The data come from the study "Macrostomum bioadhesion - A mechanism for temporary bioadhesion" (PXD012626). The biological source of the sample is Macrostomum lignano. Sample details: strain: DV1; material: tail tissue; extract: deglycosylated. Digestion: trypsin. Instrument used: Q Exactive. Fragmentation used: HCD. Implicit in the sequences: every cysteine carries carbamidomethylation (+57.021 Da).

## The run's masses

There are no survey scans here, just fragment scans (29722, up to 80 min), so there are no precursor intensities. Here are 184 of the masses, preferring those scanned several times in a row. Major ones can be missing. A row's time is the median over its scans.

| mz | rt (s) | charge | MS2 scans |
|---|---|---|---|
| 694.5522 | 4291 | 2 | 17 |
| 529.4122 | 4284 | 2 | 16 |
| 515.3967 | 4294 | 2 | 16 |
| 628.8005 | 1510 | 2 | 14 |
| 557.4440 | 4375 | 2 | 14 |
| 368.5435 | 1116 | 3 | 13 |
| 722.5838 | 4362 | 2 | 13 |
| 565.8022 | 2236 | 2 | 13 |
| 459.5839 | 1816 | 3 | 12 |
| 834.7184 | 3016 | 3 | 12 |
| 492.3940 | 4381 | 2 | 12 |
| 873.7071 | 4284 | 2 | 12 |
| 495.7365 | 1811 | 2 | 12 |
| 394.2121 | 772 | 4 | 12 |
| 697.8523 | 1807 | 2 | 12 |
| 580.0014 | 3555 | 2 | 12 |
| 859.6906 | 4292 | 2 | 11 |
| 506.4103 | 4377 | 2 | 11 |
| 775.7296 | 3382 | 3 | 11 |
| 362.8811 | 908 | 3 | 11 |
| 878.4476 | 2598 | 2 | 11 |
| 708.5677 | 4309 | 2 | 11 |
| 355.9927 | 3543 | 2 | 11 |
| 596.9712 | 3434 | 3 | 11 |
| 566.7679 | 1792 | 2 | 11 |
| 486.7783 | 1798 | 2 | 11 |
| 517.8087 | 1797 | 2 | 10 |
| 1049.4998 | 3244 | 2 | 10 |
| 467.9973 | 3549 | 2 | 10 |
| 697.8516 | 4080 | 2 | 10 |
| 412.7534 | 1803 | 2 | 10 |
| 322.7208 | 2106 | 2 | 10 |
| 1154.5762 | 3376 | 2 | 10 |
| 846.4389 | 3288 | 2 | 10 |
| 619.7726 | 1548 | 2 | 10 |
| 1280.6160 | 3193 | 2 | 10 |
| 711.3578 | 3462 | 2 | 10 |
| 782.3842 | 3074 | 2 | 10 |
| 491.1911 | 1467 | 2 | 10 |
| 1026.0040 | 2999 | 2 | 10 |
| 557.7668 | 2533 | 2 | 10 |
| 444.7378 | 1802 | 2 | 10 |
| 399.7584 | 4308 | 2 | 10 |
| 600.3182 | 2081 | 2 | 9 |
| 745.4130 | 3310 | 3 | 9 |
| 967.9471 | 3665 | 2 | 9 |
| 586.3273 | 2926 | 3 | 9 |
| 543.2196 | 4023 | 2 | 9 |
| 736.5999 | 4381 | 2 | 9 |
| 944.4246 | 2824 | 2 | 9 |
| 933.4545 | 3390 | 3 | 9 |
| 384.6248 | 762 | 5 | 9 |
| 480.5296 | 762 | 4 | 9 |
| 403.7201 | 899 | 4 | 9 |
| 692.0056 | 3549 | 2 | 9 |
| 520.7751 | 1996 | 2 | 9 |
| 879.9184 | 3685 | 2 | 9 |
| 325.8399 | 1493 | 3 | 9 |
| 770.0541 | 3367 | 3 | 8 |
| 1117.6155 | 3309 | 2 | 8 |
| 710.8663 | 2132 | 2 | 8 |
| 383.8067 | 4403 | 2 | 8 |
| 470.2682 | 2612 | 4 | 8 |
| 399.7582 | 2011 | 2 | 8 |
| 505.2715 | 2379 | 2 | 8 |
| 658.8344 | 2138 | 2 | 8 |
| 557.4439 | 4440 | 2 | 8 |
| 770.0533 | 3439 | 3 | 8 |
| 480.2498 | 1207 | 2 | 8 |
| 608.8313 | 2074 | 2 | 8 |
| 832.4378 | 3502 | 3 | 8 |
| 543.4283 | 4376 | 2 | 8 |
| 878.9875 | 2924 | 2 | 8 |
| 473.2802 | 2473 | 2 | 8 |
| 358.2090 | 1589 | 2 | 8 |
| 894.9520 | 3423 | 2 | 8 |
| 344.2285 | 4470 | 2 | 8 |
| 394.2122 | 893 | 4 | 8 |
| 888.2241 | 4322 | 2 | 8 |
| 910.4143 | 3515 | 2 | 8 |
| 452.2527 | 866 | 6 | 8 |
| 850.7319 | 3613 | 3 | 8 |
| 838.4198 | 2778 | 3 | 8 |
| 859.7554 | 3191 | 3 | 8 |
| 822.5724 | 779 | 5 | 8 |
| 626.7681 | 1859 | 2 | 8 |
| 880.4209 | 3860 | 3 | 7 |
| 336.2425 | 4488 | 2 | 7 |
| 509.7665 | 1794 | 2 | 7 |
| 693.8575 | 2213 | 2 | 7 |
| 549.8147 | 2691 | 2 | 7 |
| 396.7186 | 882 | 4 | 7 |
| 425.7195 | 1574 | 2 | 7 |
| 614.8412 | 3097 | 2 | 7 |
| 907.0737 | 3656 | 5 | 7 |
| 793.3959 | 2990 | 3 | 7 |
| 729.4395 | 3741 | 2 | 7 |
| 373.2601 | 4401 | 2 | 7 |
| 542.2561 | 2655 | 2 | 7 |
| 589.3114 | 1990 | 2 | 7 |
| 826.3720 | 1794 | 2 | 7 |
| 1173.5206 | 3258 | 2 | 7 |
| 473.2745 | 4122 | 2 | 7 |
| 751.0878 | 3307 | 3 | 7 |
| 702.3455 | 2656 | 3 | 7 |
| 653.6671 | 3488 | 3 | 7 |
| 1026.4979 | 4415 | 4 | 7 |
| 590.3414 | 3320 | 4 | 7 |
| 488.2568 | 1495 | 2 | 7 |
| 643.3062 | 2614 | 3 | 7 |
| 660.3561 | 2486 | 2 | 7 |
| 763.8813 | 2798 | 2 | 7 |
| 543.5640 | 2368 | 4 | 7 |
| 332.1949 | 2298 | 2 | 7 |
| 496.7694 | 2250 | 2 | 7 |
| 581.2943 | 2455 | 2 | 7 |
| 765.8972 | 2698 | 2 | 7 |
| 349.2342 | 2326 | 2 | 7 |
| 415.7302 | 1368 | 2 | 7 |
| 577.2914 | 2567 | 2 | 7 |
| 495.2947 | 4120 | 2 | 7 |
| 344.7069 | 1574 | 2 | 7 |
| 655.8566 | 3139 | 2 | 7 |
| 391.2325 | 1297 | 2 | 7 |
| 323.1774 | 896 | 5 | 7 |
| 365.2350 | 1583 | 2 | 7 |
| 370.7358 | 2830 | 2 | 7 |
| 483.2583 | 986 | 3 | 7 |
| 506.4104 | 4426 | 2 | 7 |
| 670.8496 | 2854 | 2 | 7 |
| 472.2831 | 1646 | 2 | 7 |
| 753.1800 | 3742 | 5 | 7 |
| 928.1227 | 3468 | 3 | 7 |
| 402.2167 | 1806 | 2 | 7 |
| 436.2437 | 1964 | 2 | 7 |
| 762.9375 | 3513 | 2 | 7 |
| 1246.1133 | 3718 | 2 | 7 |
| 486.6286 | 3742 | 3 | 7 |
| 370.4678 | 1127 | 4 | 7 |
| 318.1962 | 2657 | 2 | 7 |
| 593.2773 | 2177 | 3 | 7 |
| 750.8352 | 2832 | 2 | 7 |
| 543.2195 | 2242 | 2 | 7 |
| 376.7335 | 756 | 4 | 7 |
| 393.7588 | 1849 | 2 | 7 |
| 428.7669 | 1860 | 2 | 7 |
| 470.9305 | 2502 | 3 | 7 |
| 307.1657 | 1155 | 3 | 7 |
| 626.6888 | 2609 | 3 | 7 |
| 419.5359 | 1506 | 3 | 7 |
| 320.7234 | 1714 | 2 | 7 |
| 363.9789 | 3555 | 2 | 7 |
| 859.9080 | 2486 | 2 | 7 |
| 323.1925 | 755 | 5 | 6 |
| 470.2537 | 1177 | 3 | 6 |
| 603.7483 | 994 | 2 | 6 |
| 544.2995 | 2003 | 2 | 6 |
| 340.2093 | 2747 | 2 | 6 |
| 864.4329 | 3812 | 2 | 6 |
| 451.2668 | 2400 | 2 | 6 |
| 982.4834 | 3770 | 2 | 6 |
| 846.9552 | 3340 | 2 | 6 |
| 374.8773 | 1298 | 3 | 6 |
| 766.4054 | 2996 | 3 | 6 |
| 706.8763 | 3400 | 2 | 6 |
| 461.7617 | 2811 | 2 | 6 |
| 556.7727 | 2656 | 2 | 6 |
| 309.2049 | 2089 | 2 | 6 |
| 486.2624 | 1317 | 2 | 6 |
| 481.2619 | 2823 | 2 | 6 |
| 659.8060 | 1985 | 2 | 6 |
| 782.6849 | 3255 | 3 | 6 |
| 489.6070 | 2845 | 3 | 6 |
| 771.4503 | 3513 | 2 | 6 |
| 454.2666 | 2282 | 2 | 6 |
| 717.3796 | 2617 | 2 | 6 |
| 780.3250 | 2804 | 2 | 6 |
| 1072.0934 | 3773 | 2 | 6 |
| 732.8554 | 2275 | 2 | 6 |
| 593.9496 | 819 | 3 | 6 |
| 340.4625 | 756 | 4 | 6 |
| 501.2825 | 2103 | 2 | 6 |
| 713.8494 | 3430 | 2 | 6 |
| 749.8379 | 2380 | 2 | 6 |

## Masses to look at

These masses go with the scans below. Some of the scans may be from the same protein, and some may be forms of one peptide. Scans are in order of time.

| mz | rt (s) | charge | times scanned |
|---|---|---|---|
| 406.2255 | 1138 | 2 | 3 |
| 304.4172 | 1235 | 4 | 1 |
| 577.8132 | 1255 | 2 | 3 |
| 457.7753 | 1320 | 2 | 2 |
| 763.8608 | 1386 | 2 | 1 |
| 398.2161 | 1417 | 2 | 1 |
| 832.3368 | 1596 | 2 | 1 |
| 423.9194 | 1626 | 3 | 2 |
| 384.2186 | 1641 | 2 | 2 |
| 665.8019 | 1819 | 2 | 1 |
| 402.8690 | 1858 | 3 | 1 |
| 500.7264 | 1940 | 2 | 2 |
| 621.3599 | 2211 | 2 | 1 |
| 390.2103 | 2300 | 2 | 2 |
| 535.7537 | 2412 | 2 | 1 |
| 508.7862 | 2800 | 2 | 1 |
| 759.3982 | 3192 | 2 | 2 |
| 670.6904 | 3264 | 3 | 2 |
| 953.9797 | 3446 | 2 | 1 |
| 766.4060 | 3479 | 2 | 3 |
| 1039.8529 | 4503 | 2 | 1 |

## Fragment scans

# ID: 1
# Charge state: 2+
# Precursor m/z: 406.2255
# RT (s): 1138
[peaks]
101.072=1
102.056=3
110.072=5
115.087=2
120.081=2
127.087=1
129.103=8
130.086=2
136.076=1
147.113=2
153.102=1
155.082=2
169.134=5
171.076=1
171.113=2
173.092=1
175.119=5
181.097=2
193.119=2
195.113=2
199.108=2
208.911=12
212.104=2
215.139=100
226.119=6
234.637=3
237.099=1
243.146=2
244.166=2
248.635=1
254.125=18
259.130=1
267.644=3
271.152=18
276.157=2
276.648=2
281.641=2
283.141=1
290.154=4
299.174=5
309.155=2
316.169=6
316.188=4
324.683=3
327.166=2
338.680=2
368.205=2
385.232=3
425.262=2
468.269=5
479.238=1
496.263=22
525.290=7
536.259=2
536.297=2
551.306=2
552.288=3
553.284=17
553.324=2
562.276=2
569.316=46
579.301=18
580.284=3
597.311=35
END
Peptide: NRPQTPV (confidence 0.85); alternatively something else (confidence 0.15)
Protein: Uncharacterized protein (BOX15_Mlig005819g1, A0A267GL96)
Fragment assignments:
215.139	y2
569.316	a5
597.311	b5
496.263	b4
271.152	b2
579.301	b5-H2O
254.125	b2-NH3
226.119	internal PQ
468.269	a4
290.154	b5-H2O²⁺
316.188	y3
580.284	b5-NH3
199.108	internal TP
327.166	internal PQT
309.155	internal PQT-H2O
338.680	b6-H2O²⁺
368.205	b3
171.113	internal TP-CO
181.097	internal TP-H2O
248.635	b4²⁺
101.072	Q immonium
479.238	b4-NH3

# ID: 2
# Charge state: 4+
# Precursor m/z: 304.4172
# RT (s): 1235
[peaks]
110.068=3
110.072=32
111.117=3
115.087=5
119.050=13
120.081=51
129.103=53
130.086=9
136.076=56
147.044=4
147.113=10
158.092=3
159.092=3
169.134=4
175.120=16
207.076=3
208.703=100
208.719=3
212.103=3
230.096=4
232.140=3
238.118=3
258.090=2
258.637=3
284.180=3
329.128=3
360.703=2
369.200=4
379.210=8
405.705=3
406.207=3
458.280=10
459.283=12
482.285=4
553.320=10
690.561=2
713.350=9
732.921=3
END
Peptide: YIKPCALHGR (confidence 0.99)
Protein: Uncharacterized protein (BOX15_Mlig028719g1, A0A267GZH4)
Fragment assignments:
136.076	Y immonium
110.072	H immonium
175.120	y1
553.320	y5
713.350	y6
379.210	internal ALHG
482.285	y4
369.200	y3
232.140	y2
406.207	y7²⁺+i
405.705	y7²⁺
329.128	internal PCA
158.092	y1-NH3

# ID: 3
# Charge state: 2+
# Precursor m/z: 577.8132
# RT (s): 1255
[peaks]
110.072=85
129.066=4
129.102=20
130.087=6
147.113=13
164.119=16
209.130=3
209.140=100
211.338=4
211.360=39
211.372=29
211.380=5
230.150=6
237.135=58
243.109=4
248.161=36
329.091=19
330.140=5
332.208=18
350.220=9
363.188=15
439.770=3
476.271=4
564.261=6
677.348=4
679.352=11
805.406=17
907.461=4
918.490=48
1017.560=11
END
Peptide: HVISNQLDTK (confidence 0.99)
Protein: Small ribosomal subunit protein uS13 (A0A1I8F228)
Fragment assignments:
209.140	a2
110.072	H immonium
237.135	b2
918.490	y8
248.161	y2
129.102	y1-H2O
332.208	b3-H2O
805.406	y7
363.188	y3
147.113	y1
1017.560	y9
679.352	b6
350.220	b3
130.087	y1-NH3
230.150	y2-H2O
330.140	internal SNQ
907.461	b8
243.109	internal NQ
476.271	y4

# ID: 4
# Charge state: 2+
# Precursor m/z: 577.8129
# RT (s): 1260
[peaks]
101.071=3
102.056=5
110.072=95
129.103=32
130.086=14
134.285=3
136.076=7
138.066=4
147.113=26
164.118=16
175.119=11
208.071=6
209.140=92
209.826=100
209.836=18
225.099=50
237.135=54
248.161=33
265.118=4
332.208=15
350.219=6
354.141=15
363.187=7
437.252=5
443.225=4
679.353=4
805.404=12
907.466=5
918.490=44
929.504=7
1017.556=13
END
Same precursor as scan 3 and at about the same time. Recurring here: scan 3's b6, b8, y1, y2, y3, y7, y8 and y9.
Peptide: HVISNQLDTK (confidence 0.99)
Protein: Small ribosomal subunit protein uS13 (A0A1I8F228)
Fragment assignments:
110.072	H immonium
209.140	a2
237.135	b2
918.490	y8
248.161	y2
129.103	y1-H2O
147.113	y1
332.208	b3-H2O
130.086	y1-NH3
1017.556	y9
805.404	y7
363.187	y3
350.219	b3
437.252	b4
907.466	b8
443.225	internal ISNQ
679.353	b6
101.071	Q immonium

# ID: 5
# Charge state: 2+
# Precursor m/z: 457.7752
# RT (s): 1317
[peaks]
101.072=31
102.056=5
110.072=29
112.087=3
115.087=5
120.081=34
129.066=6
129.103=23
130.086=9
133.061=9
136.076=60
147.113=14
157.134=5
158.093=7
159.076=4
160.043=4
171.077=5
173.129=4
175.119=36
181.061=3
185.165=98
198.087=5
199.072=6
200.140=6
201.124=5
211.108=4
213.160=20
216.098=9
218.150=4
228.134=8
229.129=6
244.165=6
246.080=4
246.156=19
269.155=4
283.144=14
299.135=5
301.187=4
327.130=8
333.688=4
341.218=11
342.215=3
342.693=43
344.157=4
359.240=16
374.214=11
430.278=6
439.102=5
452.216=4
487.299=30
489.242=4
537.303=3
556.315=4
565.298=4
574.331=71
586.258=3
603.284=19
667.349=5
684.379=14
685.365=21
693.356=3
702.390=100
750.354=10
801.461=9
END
Peptide: LVQSGAIAR (confidence 0.99)
Protein: Uncharacterized protein (BOX15_Mlig005819g1, A0A267GL96)
Fragment assignments:
702.390	y7
185.165	a2
574.331	y6
342.693	y7-H2O²⁺
175.119	y1
101.072	Q immonium
487.299	y5
685.365	y7-NH3
213.160	b2
246.156	y2
359.240	y3
684.379	y7-H2O
341.218	b3
801.461	y8
216.098	internal QS
228.134	internal VQ
158.093	y1-NH3
430.278	y4
200.140	internal VQ-CO
229.129	y2-NH3
129.066	internal GA
198.087	internal QS-H2O
556.315	b6
344.157	internal QSGA
342.215	y3-NH3
112.087	R-NH3 immonium

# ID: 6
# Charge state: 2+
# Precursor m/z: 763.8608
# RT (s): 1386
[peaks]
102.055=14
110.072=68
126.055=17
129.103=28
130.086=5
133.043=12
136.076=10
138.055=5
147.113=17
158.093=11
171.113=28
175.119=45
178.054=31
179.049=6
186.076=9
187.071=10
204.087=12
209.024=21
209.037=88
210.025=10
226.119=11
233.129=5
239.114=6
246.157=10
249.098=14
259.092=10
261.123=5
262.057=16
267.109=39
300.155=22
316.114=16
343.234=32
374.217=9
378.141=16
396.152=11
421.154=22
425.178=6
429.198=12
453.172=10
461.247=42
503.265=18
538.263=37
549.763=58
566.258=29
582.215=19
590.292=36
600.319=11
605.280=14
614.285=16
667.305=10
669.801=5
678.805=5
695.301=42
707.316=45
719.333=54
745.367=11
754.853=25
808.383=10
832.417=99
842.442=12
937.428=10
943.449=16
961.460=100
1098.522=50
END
Peptide: IGEEHELEESQAR (confidence 0.99)
Protein: Outer dynein arm-docking complex subunit 4 (BOX15_Mlig006729g1, A0A267FH50)
Fragment assignments:
961.460	y8
832.417	y7
110.072	H immonium
549.763	y9²⁺
719.333	y6
1098.522	y9
707.316	y12²⁺
175.119	y1
461.247	y4
695.301	b6
267.109	internal EH
538.263	a5
590.292	y5
566.258	b5
171.113	b2
754.853	parent-H2O²⁺
300.155	b3
614.285	y10²⁺
316.114	internal GEE
943.449	y8-H2O
378.141	internal EEH-H2O
605.280	y10-H2O²⁺
102.055	E immonium
249.098	internal EH-H2O
429.198	b4
158.093	y1-NH3
396.152	internal EEH
667.305	a6
808.383	b7
246.157	y2
187.071	internal GE
937.428	b8
453.172	internal GEEH
259.092	internal EE
374.217	y3
239.114	internal EH-CO
678.805	y11²⁺
669.801	y11-H2O²⁺

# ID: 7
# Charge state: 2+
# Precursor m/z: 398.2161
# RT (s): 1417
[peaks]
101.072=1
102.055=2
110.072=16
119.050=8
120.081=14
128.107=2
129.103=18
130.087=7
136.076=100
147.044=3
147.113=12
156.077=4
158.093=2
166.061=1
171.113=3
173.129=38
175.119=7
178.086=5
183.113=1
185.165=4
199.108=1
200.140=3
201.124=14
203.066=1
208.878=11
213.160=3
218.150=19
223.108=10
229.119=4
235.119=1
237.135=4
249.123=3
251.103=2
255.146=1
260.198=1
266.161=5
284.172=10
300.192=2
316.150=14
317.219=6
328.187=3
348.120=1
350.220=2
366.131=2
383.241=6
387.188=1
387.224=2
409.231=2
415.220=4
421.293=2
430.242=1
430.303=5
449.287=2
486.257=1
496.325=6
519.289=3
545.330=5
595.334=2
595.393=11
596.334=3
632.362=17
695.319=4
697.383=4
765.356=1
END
Peptide: YSDLVAK (confidence 0.99)
Protein: a variant or close relative of Small ribosomal subunit protein uS13 (A0A1I8F228)
Fragment assignments:
136.076	Y immonium
218.150	y2
129.103	y1-H2O
632.362	y6
201.124	y2-NH3
316.150	internal SDL
147.113	y1
223.108	a2
130.087	y1-NH3
317.219	y3
545.330	y5
430.303	y4
415.220	internal SDLV
185.165	internal LV-CO
229.119	internal DL
213.160	internal LV
200.140	y2-H2O
171.113	internal VA
328.187	internal DLV
251.103	b2
300.192	y3-NH3
366.131	b3
348.120	b3-H2O
203.066	internal SD

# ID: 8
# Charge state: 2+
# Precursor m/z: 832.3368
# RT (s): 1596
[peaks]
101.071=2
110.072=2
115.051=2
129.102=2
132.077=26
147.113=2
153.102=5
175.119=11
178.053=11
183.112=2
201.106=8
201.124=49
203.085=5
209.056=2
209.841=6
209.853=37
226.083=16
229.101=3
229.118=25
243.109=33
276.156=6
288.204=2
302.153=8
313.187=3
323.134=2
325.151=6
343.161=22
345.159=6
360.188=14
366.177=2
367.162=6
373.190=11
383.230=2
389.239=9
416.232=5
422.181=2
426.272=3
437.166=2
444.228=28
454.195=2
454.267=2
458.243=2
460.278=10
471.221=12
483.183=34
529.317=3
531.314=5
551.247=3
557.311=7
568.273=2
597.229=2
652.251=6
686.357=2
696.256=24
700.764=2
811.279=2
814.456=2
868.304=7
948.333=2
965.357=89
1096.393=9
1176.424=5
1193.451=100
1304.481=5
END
Peptide: DLNQPMPGDCNCSR (confidence 0.99)
Protein: Uncharacterized protein (BOX15_Mlig028719g1, A0A267GZH4)
Fragment assignments:
1193.451	y10
965.357	y8
201.124	a2
483.183	y8²⁺
243.109	internal NQ
229.118	b2
696.256	y5
343.161	b3
471.221	b4
175.119	y1
1096.393	y9
201.106	internal PM-CO
868.304	y7
325.151	b3-H2O
652.251	y11-H2O²⁺
1304.481	y11-NH3
1176.424	y10-NH3
229.101	internal PM
551.247	b5-NH3
101.071	Q immonium
422.181	y3
948.333	y8-NH3
811.279	y6
568.273	b5
454.195	b4-NH3
597.229	y10²⁺

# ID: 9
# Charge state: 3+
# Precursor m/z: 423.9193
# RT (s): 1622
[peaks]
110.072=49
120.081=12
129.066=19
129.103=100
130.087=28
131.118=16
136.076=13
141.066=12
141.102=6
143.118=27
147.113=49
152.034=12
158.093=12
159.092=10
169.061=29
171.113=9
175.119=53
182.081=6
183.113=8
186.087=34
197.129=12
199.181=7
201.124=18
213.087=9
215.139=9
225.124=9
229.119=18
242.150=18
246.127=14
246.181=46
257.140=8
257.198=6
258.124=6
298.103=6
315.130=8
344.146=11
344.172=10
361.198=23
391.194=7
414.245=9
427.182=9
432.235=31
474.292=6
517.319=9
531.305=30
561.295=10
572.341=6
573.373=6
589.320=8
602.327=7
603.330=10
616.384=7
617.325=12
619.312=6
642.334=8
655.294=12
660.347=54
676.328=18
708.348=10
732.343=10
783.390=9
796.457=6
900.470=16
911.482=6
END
Peptide: LKKPDVDIDVK (confidence 0.90)
Protein: Galectin domain-containing protein (BOX15_Mlig001655g1, A0A267FSN1)
Fragment assignments:
129.103	y1-H2O
147.113	y1
246.181	y2
130.087	y1-NH3
900.470	y8
589.320	y5
796.457	b7
474.292	y4

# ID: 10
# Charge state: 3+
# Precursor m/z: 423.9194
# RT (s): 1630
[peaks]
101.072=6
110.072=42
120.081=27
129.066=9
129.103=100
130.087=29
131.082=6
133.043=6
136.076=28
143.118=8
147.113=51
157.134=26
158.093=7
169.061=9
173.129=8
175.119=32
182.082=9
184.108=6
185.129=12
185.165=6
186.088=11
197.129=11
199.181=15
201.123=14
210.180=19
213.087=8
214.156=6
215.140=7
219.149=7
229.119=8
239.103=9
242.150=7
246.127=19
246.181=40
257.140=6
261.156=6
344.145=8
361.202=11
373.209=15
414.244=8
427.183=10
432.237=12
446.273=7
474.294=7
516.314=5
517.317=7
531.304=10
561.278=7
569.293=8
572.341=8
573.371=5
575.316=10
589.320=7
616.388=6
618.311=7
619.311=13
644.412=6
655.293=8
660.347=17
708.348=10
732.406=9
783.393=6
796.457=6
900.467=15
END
The same precursor as scan 9 and at about the same time. The peaks in common include that scan's b7, y1, y2, y4, y5 and y8.
Peptide: LKKPDVDIDVK (confidence 0.99)
Protein: Galectin domain-containing protein (BOX15_Mlig001655g1, A0A267FSN1)
Fragment assignments:
129.103	y1-H2O
147.113	y1
246.181	y2
130.087	y1-NH3
900.467	y8
446.273	b8-H2O²⁺
474.294	y4
589.320	y5
796.457	b7

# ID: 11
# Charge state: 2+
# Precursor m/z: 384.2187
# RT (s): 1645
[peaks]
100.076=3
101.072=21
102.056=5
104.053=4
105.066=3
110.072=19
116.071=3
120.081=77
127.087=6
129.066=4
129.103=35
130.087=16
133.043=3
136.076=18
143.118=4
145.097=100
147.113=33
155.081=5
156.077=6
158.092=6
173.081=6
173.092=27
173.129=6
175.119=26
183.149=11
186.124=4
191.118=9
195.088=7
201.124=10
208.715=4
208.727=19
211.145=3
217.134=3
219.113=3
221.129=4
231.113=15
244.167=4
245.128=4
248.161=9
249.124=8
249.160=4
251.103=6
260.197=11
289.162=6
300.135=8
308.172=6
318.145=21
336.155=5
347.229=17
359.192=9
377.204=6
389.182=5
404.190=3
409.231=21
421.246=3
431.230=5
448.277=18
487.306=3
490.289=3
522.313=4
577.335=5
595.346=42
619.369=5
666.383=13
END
Peptide: TAFTSIK (confidence 0.99)
Protein: Small ribosomal subunit protein uS13 (A0A1I8F228)
Fragment assignments:
145.097	a2
120.081	F immonium
595.346	y5
129.103	y1-H2O
147.113	y1
173.092	b2
318.145	internal FTS-H2O
448.277	y4
347.229	y3
130.087	y1-NH3
231.113	internal FT-H2O
666.383	y6
260.197	y2
201.124	internal SI
191.118	internal AF-CO
249.124	internal FT
173.129	internal SI-CO
336.155	internal FTS
155.081	b2-H2O
577.335	y5-H2O
221.129	internal FT-CO
219.113	internal AF

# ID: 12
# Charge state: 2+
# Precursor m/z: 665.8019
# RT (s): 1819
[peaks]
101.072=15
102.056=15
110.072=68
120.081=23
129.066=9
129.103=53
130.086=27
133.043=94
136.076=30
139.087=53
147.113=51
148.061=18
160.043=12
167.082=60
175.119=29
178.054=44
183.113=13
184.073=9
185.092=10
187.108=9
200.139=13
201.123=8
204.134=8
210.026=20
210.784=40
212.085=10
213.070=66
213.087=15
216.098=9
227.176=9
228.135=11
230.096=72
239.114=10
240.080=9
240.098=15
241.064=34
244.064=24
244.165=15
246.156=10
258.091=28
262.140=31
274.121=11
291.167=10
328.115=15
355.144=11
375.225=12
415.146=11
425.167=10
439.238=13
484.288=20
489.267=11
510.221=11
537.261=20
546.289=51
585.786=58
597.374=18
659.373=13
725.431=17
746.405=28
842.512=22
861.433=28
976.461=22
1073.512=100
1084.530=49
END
Peptide: CPPDDSIGNLDK (confidence 0.99)
Protein: Uncharacterized protein (BOX15_Mlig028719g1, A0A267GZH4)
Fragment assignments:
1073.512	y10
133.043	a1
230.096	a2
585.786	y11²⁺
129.103	y1-H2O
546.289	y5
147.113	y1
262.140	y2
258.091	b2
746.405	y7
861.433	y8
130.086	y1-NH3
976.461	y9
537.261	y10²⁺
328.115	internal PDD
213.087	internal PD
659.373	y6
200.139	internal NL-CO
183.113	internal SI-H2O
375.225	y3
415.146	internal PDDS
355.144	b3
228.135	internal NL
489.267	y4
185.092	internal PD-CO
425.167	internal PPDD
240.080	b2-H2O
201.123	internal SI

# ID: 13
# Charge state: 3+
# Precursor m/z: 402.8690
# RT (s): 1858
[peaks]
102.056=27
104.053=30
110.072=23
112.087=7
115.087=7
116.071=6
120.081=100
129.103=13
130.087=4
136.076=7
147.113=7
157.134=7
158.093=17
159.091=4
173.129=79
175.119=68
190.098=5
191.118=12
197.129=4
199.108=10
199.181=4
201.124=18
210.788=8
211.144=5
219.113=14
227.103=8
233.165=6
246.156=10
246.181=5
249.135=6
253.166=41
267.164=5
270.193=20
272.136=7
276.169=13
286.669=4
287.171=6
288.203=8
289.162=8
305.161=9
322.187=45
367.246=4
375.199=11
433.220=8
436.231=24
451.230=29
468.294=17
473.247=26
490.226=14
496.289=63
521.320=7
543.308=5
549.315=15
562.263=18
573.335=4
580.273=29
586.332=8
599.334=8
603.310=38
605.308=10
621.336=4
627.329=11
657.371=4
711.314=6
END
Peptide: LRPEMEEFR (confidence 0.99)
Protein: Outer dynein arm-docking complex subunit 4 (BOX15_Mlig006729g1, A0A267FH50)
Fragment assignments:
120.081	F immonium
175.119	y1
496.289	b4
322.187	y2
253.166	b2-NH3
104.053	M immonium
580.273	y4
451.230	y3
102.056	E immonium
270.193	b2
562.263	y4-H2O
158.093	y1-NH3
468.294	a4
627.329	b5
199.108	internal PE-CO
305.161	y2-NH3
227.103	internal PE
599.334	a5
433.220	y3-H2O
112.087	R-NH3 immonium
711.314	y5
367.246	b3

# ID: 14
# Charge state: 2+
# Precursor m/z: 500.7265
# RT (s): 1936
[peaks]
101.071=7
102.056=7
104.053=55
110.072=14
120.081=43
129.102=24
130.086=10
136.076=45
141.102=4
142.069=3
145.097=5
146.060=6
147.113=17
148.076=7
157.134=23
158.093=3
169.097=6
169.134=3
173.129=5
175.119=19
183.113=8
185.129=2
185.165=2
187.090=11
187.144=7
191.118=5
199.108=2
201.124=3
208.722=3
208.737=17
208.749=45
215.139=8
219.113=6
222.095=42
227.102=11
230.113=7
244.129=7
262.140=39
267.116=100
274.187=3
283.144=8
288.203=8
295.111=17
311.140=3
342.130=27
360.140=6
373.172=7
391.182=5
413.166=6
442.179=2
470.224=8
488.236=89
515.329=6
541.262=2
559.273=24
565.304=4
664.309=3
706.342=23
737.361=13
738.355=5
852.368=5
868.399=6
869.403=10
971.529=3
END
Peptide: MYFAPEDK (confidence 0.99)
Protein: Uncharacterized protein (BOX15_Mlig005819g1, A0A267GL96)
Fragment assignments:
267.116	a2
488.236	y4
104.053	M immonium
136.076	Y immonium
120.081	F immonium
262.140	y2
342.130	internal PED
129.102	y1-H2O
559.273	y5
706.342	y6
147.113	y1
295.111	b2
227.102	internal PE
130.086	y1-NH3
869.403	y7
470.224	y4-H2O
283.144	internal YF-CO
102.056	E immonium
373.172	y3-H2O
244.129	y2-H2O
219.113	internal FA
413.166	internal APED
169.097	internal AP
191.118	internal FA-CO
391.182	y3
141.102	internal AP-CO
311.140	internal YF
199.108	internal PE-CO
541.262	y5-H2O
442.179	b3

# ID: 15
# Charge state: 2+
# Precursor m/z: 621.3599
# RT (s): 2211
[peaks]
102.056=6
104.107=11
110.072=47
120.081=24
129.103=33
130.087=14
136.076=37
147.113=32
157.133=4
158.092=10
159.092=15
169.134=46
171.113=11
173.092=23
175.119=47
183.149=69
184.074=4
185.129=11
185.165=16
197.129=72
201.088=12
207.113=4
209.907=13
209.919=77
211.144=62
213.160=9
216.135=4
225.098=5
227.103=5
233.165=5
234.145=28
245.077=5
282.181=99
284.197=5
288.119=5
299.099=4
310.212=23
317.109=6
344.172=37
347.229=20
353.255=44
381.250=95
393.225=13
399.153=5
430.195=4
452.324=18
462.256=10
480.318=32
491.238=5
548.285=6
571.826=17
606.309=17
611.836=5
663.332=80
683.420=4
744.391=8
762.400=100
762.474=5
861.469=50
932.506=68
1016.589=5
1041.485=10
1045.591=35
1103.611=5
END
Peptide: VPLAVVGGSDLSK (confidence 0.99)
Protein: Phosphomannomutase (A0A1I8I5J5)
Fragment assignments:
762.400	y8
282.181	internal PLA
381.250	b4
663.332	y7
197.129	b2
183.149	internal PL-CO
932.506	y10
211.144	internal PL
861.469	y9
169.134	a2
353.255	a4
1045.591	y11
129.103	y1-H2O
147.113	y1
480.318	b5
234.145	y2
310.212	b3
347.229	y3
452.324	a5
571.826	y12²⁺
606.309	y6
130.087	y1-NH3
185.129	internal LA
171.113	internal AV
462.256	y4
744.391	y8-H2O
317.109	internal GGSD
284.197	internal LAV
157.133	internal LA-CO
216.135	y2-H2O

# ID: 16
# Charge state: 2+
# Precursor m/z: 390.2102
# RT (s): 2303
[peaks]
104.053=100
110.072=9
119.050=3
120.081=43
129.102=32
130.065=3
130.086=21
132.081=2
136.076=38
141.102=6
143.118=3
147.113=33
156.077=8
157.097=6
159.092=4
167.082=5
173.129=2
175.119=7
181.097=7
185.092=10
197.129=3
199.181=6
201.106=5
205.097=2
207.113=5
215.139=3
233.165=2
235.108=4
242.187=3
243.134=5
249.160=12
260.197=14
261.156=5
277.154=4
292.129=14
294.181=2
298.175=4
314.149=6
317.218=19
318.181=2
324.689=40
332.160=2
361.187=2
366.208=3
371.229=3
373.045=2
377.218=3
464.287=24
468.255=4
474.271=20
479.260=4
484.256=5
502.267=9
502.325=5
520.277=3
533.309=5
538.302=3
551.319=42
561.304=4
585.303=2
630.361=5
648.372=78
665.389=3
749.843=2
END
Peptide: MPSFGLK (confidence 0.99)
Protein: Galectin domain-containing protein (BOX15_Mlig001655g1, A0A267FSN1)
Fragment assignments:
104.053	M immonium
648.372	y6
120.081	F immonium
551.319	y5
324.689	y6²⁺
147.113	y1
129.102	y1-H2O
464.287	y4
130.086	y1-NH3
317.218	y3
260.197	y2
292.129	internal SFG
185.092	internal PS
502.267	internal PSFGL
157.097	internal PS-CO
314.149	internal PSF-H2O
167.082	internal PS-H2O
201.106	a2
630.361	y6-H2O
533.309	y5-H2O
207.113	internal SF-CO
235.108	internal SF
242.187	y2-H2O
205.097	internal FG
318.181	internal FGL
332.160	internal PSF

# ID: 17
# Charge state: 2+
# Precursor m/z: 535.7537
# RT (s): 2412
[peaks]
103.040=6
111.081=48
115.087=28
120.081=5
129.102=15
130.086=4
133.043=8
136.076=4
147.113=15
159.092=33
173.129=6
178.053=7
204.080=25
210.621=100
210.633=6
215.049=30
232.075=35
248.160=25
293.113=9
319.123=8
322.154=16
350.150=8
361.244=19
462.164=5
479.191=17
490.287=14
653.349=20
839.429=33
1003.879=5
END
Peptide: ACWYELTK (confidence 0.99)
Protein: Uncharacterized protein (BOX15_Mlig028719g1, A0A267GZH4)
Fragment assignments:
232.075	b2
159.092	W immonium
839.429	y6
204.080	a2
248.160	y2
653.349	y5
361.244	y3
479.191	internal WYE
322.154	internal WY-CO
147.113	y1
129.102	y1-H2O
490.287	y4
293.113	internal YE
350.150	internal WY
133.043	C(cam) immonium
136.076	Y immonium
130.086	y1-NH3

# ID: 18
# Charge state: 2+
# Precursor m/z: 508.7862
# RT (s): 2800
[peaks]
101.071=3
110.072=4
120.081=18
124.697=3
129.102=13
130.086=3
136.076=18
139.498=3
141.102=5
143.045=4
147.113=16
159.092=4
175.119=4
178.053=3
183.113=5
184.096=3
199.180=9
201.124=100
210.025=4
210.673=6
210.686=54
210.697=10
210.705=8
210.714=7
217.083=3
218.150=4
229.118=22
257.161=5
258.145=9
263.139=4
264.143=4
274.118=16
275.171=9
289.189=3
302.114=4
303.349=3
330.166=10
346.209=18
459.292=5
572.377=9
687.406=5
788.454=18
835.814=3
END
Peptide: DLTDLLAQK (confidence 0.99)
Protein: L-dopachrome isomerase (BOX15_Mlig000251g1, A0A267DGB4)
Fragment assignments:
201.124	a2
229.118	b2
788.454	y7
346.209	y3
147.113	y1
129.102	y1-H2O
330.166	b3
572.377	y5
258.145	y2-NH3
275.171	y2
687.406	y6
459.292	y4
257.161	y2-H2O
217.083	internal TD
101.071	Q immonium
130.086	y1-NH3

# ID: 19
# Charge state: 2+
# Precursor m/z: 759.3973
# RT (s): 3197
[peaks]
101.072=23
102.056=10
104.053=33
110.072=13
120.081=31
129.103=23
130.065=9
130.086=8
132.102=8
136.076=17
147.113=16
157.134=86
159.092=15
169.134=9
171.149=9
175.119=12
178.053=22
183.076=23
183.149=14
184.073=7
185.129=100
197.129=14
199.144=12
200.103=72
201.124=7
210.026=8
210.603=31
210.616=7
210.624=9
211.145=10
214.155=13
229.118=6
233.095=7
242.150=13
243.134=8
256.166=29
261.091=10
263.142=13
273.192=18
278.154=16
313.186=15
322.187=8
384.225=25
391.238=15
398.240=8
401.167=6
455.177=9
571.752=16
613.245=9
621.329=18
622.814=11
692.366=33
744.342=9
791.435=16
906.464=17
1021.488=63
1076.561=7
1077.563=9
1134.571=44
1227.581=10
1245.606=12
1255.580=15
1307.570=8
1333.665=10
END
Peptide: ALAQIDDVATELMK (confidence 0.99)
Protein: a variant or close relative of Uncharacterized protein (BOX15_Mlig005819g1, A0A267GL96)
Fragment assignments:
185.129	b2
157.134	a2
200.103	internal AQ
1021.488	y9
1134.571	y10
104.053	M immonium
692.366	y6
256.166	b3
384.225	b4
129.103	y1-H2O
101.072	Q immonium
621.329	y5
906.464	y8
278.154	y2
791.435	y7
147.113	y1
391.238	y3
313.186	internal LAQ
242.150	internal QI
214.155	internal QI-CO
1245.606	y11-NH3
622.814	y11-H2O²⁺
1333.665	y12
102.056	E immonium
243.134	internal EL
130.086	y1-NH3
201.124	internal ID-CO
229.118	internal ID
401.167	internal DDVA

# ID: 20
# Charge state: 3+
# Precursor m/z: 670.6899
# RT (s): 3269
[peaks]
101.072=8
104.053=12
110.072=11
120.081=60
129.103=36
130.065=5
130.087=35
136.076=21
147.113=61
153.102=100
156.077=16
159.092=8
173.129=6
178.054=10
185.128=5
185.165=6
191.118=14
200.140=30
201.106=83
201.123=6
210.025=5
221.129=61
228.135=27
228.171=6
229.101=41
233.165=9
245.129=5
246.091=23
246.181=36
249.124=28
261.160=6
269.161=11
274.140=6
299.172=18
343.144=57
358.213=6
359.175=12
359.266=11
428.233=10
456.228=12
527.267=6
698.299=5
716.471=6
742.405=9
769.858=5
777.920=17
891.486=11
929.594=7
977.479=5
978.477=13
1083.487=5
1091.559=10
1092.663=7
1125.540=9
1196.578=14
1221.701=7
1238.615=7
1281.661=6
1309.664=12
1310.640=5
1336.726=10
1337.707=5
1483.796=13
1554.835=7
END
Peptide: no reliable match

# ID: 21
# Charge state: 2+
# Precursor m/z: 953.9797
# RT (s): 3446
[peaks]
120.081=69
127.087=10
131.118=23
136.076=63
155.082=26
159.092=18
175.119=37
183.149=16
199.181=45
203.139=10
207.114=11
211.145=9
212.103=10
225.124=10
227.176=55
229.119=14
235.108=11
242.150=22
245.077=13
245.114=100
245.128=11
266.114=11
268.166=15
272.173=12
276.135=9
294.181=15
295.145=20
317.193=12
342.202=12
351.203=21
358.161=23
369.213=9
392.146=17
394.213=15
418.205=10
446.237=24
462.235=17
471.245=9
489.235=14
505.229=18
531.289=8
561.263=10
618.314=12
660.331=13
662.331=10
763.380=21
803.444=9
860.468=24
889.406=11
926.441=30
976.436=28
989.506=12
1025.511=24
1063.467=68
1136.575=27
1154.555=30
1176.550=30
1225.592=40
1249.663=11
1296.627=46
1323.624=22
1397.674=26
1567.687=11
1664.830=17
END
Peptide: LLLDEFLSSNDVDEAAR (confidence 0.99)
Protein: Uncharacterized protein (BOX15_Mlig008984g1, A0A267GWP3)
Fragment assignments:
120.081	F immonium
1063.467	y10
227.176	b2
199.181	a2
175.119	y1
1176.550	y11
976.436	y9
446.237	y4
358.161	internal LDE
1323.624	y12
505.229	internal LDEF
392.146	internal DEF
660.331	y6
317.193	y3
342.202	internal LLD
1567.687	y14
889.406	y8
561.263	y5
471.245	internal LLDE
Another precursor seems to contribute: VAGDEWLFEGPGTYLPR, 2+, precursor 953.97. Ions: y2 272.173, y7 803.444, y8 860.468, y9 989.506, y10 1136.575, y11 1249.663

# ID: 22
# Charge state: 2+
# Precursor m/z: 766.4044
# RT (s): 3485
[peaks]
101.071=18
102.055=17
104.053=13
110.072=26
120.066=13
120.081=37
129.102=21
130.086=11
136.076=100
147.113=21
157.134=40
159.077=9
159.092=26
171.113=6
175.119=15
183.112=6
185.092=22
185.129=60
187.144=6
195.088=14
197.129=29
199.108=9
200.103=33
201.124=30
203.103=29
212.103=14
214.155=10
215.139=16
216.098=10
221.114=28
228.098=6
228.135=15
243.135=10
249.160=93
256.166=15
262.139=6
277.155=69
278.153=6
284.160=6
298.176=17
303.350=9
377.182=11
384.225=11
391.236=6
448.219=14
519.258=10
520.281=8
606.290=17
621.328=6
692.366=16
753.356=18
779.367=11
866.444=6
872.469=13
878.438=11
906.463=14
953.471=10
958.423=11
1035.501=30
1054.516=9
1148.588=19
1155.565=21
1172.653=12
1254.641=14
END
Peptide: ALAQIEDVATELMK (confidence 0.99)
Protein: Uncharacterized protein (BOX15_Mlig005819g1, A0A267GL96)
Fragment assignments:
185.129	b2
157.134	a2
1035.501	y9
147.113	y1
129.102	y1-H2O
1148.588	y10
101.071	Q immonium
102.055	E immonium
692.366	y6
256.166	b3
906.463	y8
104.053	M immonium
384.225	b4
130.086	y1-NH3
520.281	y4
621.328	y5
278.153	y2
391.236	y3

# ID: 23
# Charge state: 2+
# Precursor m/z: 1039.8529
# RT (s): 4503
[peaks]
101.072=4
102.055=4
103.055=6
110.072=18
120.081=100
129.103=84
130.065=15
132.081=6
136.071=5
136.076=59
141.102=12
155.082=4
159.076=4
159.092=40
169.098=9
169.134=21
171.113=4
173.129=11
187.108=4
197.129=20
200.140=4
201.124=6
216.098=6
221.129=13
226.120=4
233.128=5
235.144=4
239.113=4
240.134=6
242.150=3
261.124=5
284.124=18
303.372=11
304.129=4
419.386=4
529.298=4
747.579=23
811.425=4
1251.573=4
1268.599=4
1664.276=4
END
Peptide: no peptide assigned

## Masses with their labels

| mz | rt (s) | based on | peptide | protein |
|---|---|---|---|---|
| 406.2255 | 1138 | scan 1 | NRPQTPV | Uncharacterized protein (A0A267GL96) |
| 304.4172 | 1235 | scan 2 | YIKPCALHGR | Uncharacterized protein (A0A267GZH4) |
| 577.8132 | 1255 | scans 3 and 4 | HVISNQLDTK | Small ribosomal subunit protein uS13 (A0A1I8F228) |
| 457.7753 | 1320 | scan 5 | LVQSGAIAR | Uncharacterized protein (A0A267GL96) |
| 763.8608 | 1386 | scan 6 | IGEEHELEESQAR | Outer dynein arm-docking complex subunit 4 (A0A267FH50) |
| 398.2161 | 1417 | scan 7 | YSDLVAK | a variant or close relative of Small ribosomal subunit protein uS13 (A0A1I8F228) |
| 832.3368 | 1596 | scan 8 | DLNQPMPGDCNCSR | Uncharacterized protein (A0A267GZH4) |
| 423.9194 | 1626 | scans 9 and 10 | LKKPDVDIDVK | Galectin domain-containing protein (A0A267FSN1) |
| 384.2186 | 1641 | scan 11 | TAFTSIK | Small ribosomal subunit protein uS13 (A0A1I8F228) |
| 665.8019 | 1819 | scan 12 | CPPDDSIGNLDK | Uncharacterized protein (A0A267GZH4) |
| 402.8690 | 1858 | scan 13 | LRPEMEEFR | Outer dynein arm-docking complex subunit 4 (A0A267FH50) |
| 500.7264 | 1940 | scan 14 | MYFAPEDK | Uncharacterized protein (A0A267GL96) |
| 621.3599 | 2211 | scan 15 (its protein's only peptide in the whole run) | VPLAVVGGSDLSK | Phosphomannomutase (A0A1I8I5J5) (rests on one peptide) |
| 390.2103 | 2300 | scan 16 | MPSFGLK | Galectin domain-containing protein (A0A267FSN1) |
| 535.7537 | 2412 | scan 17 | ACWYELTK | Uncharacterized protein (A0A267GZH4) |
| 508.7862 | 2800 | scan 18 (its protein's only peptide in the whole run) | DLTDLLAQK | L-dopachrome isomerase (A0A267DGB4) (rests on one peptide) |
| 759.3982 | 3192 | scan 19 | ALAQIDDVATELMK | a variant or close relative of Uncharacterized protein (A0A267GL96) |
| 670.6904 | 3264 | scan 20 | unknown | - |
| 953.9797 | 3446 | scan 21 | LLLDEFLSSNDVDEAAR | Uncharacterized protein (A0A267GWP3) |
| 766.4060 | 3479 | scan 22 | ALAQIEDVATELMK | Uncharacterized protein (A0A267GL96) |
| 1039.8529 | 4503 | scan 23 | unknown | - |

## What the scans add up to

- Scans 1, 5, 14, 19 and 22: 5 peptides of Uncharacterized protein (BOX15_Mlig005819g1, A0A267GL96) or of its close relatives.
- Scans 2, 8, 12 and 17: 4 peptides of Uncharacterized protein (BOX15_Mlig028719g1, A0A267GZH4). These scans cover residues 39-48, 50-61, 77-90 and 96-103 of its 124 residues.
- Scans 3, 4, 7 and 11: 3 peptides of Small ribosomal subunit protein uS13 (A0A1I8F228) or of its close relatives.
- Scans 6 and 13: 2 peptides of Outer dynein arm-docking complex subunit 4 (BOX15_Mlig006729g1, A0A267FH50). These scans cover residues 118-126 and 353-365 of its 557 residues.
- Scans 9, 10 and 16: 2 peptides of Galectin domain-containing protein (BOX15_Mlig001655g1, A0A267FSN1). These scans cover residues 291-301 and 312-318 of its 5036 residues.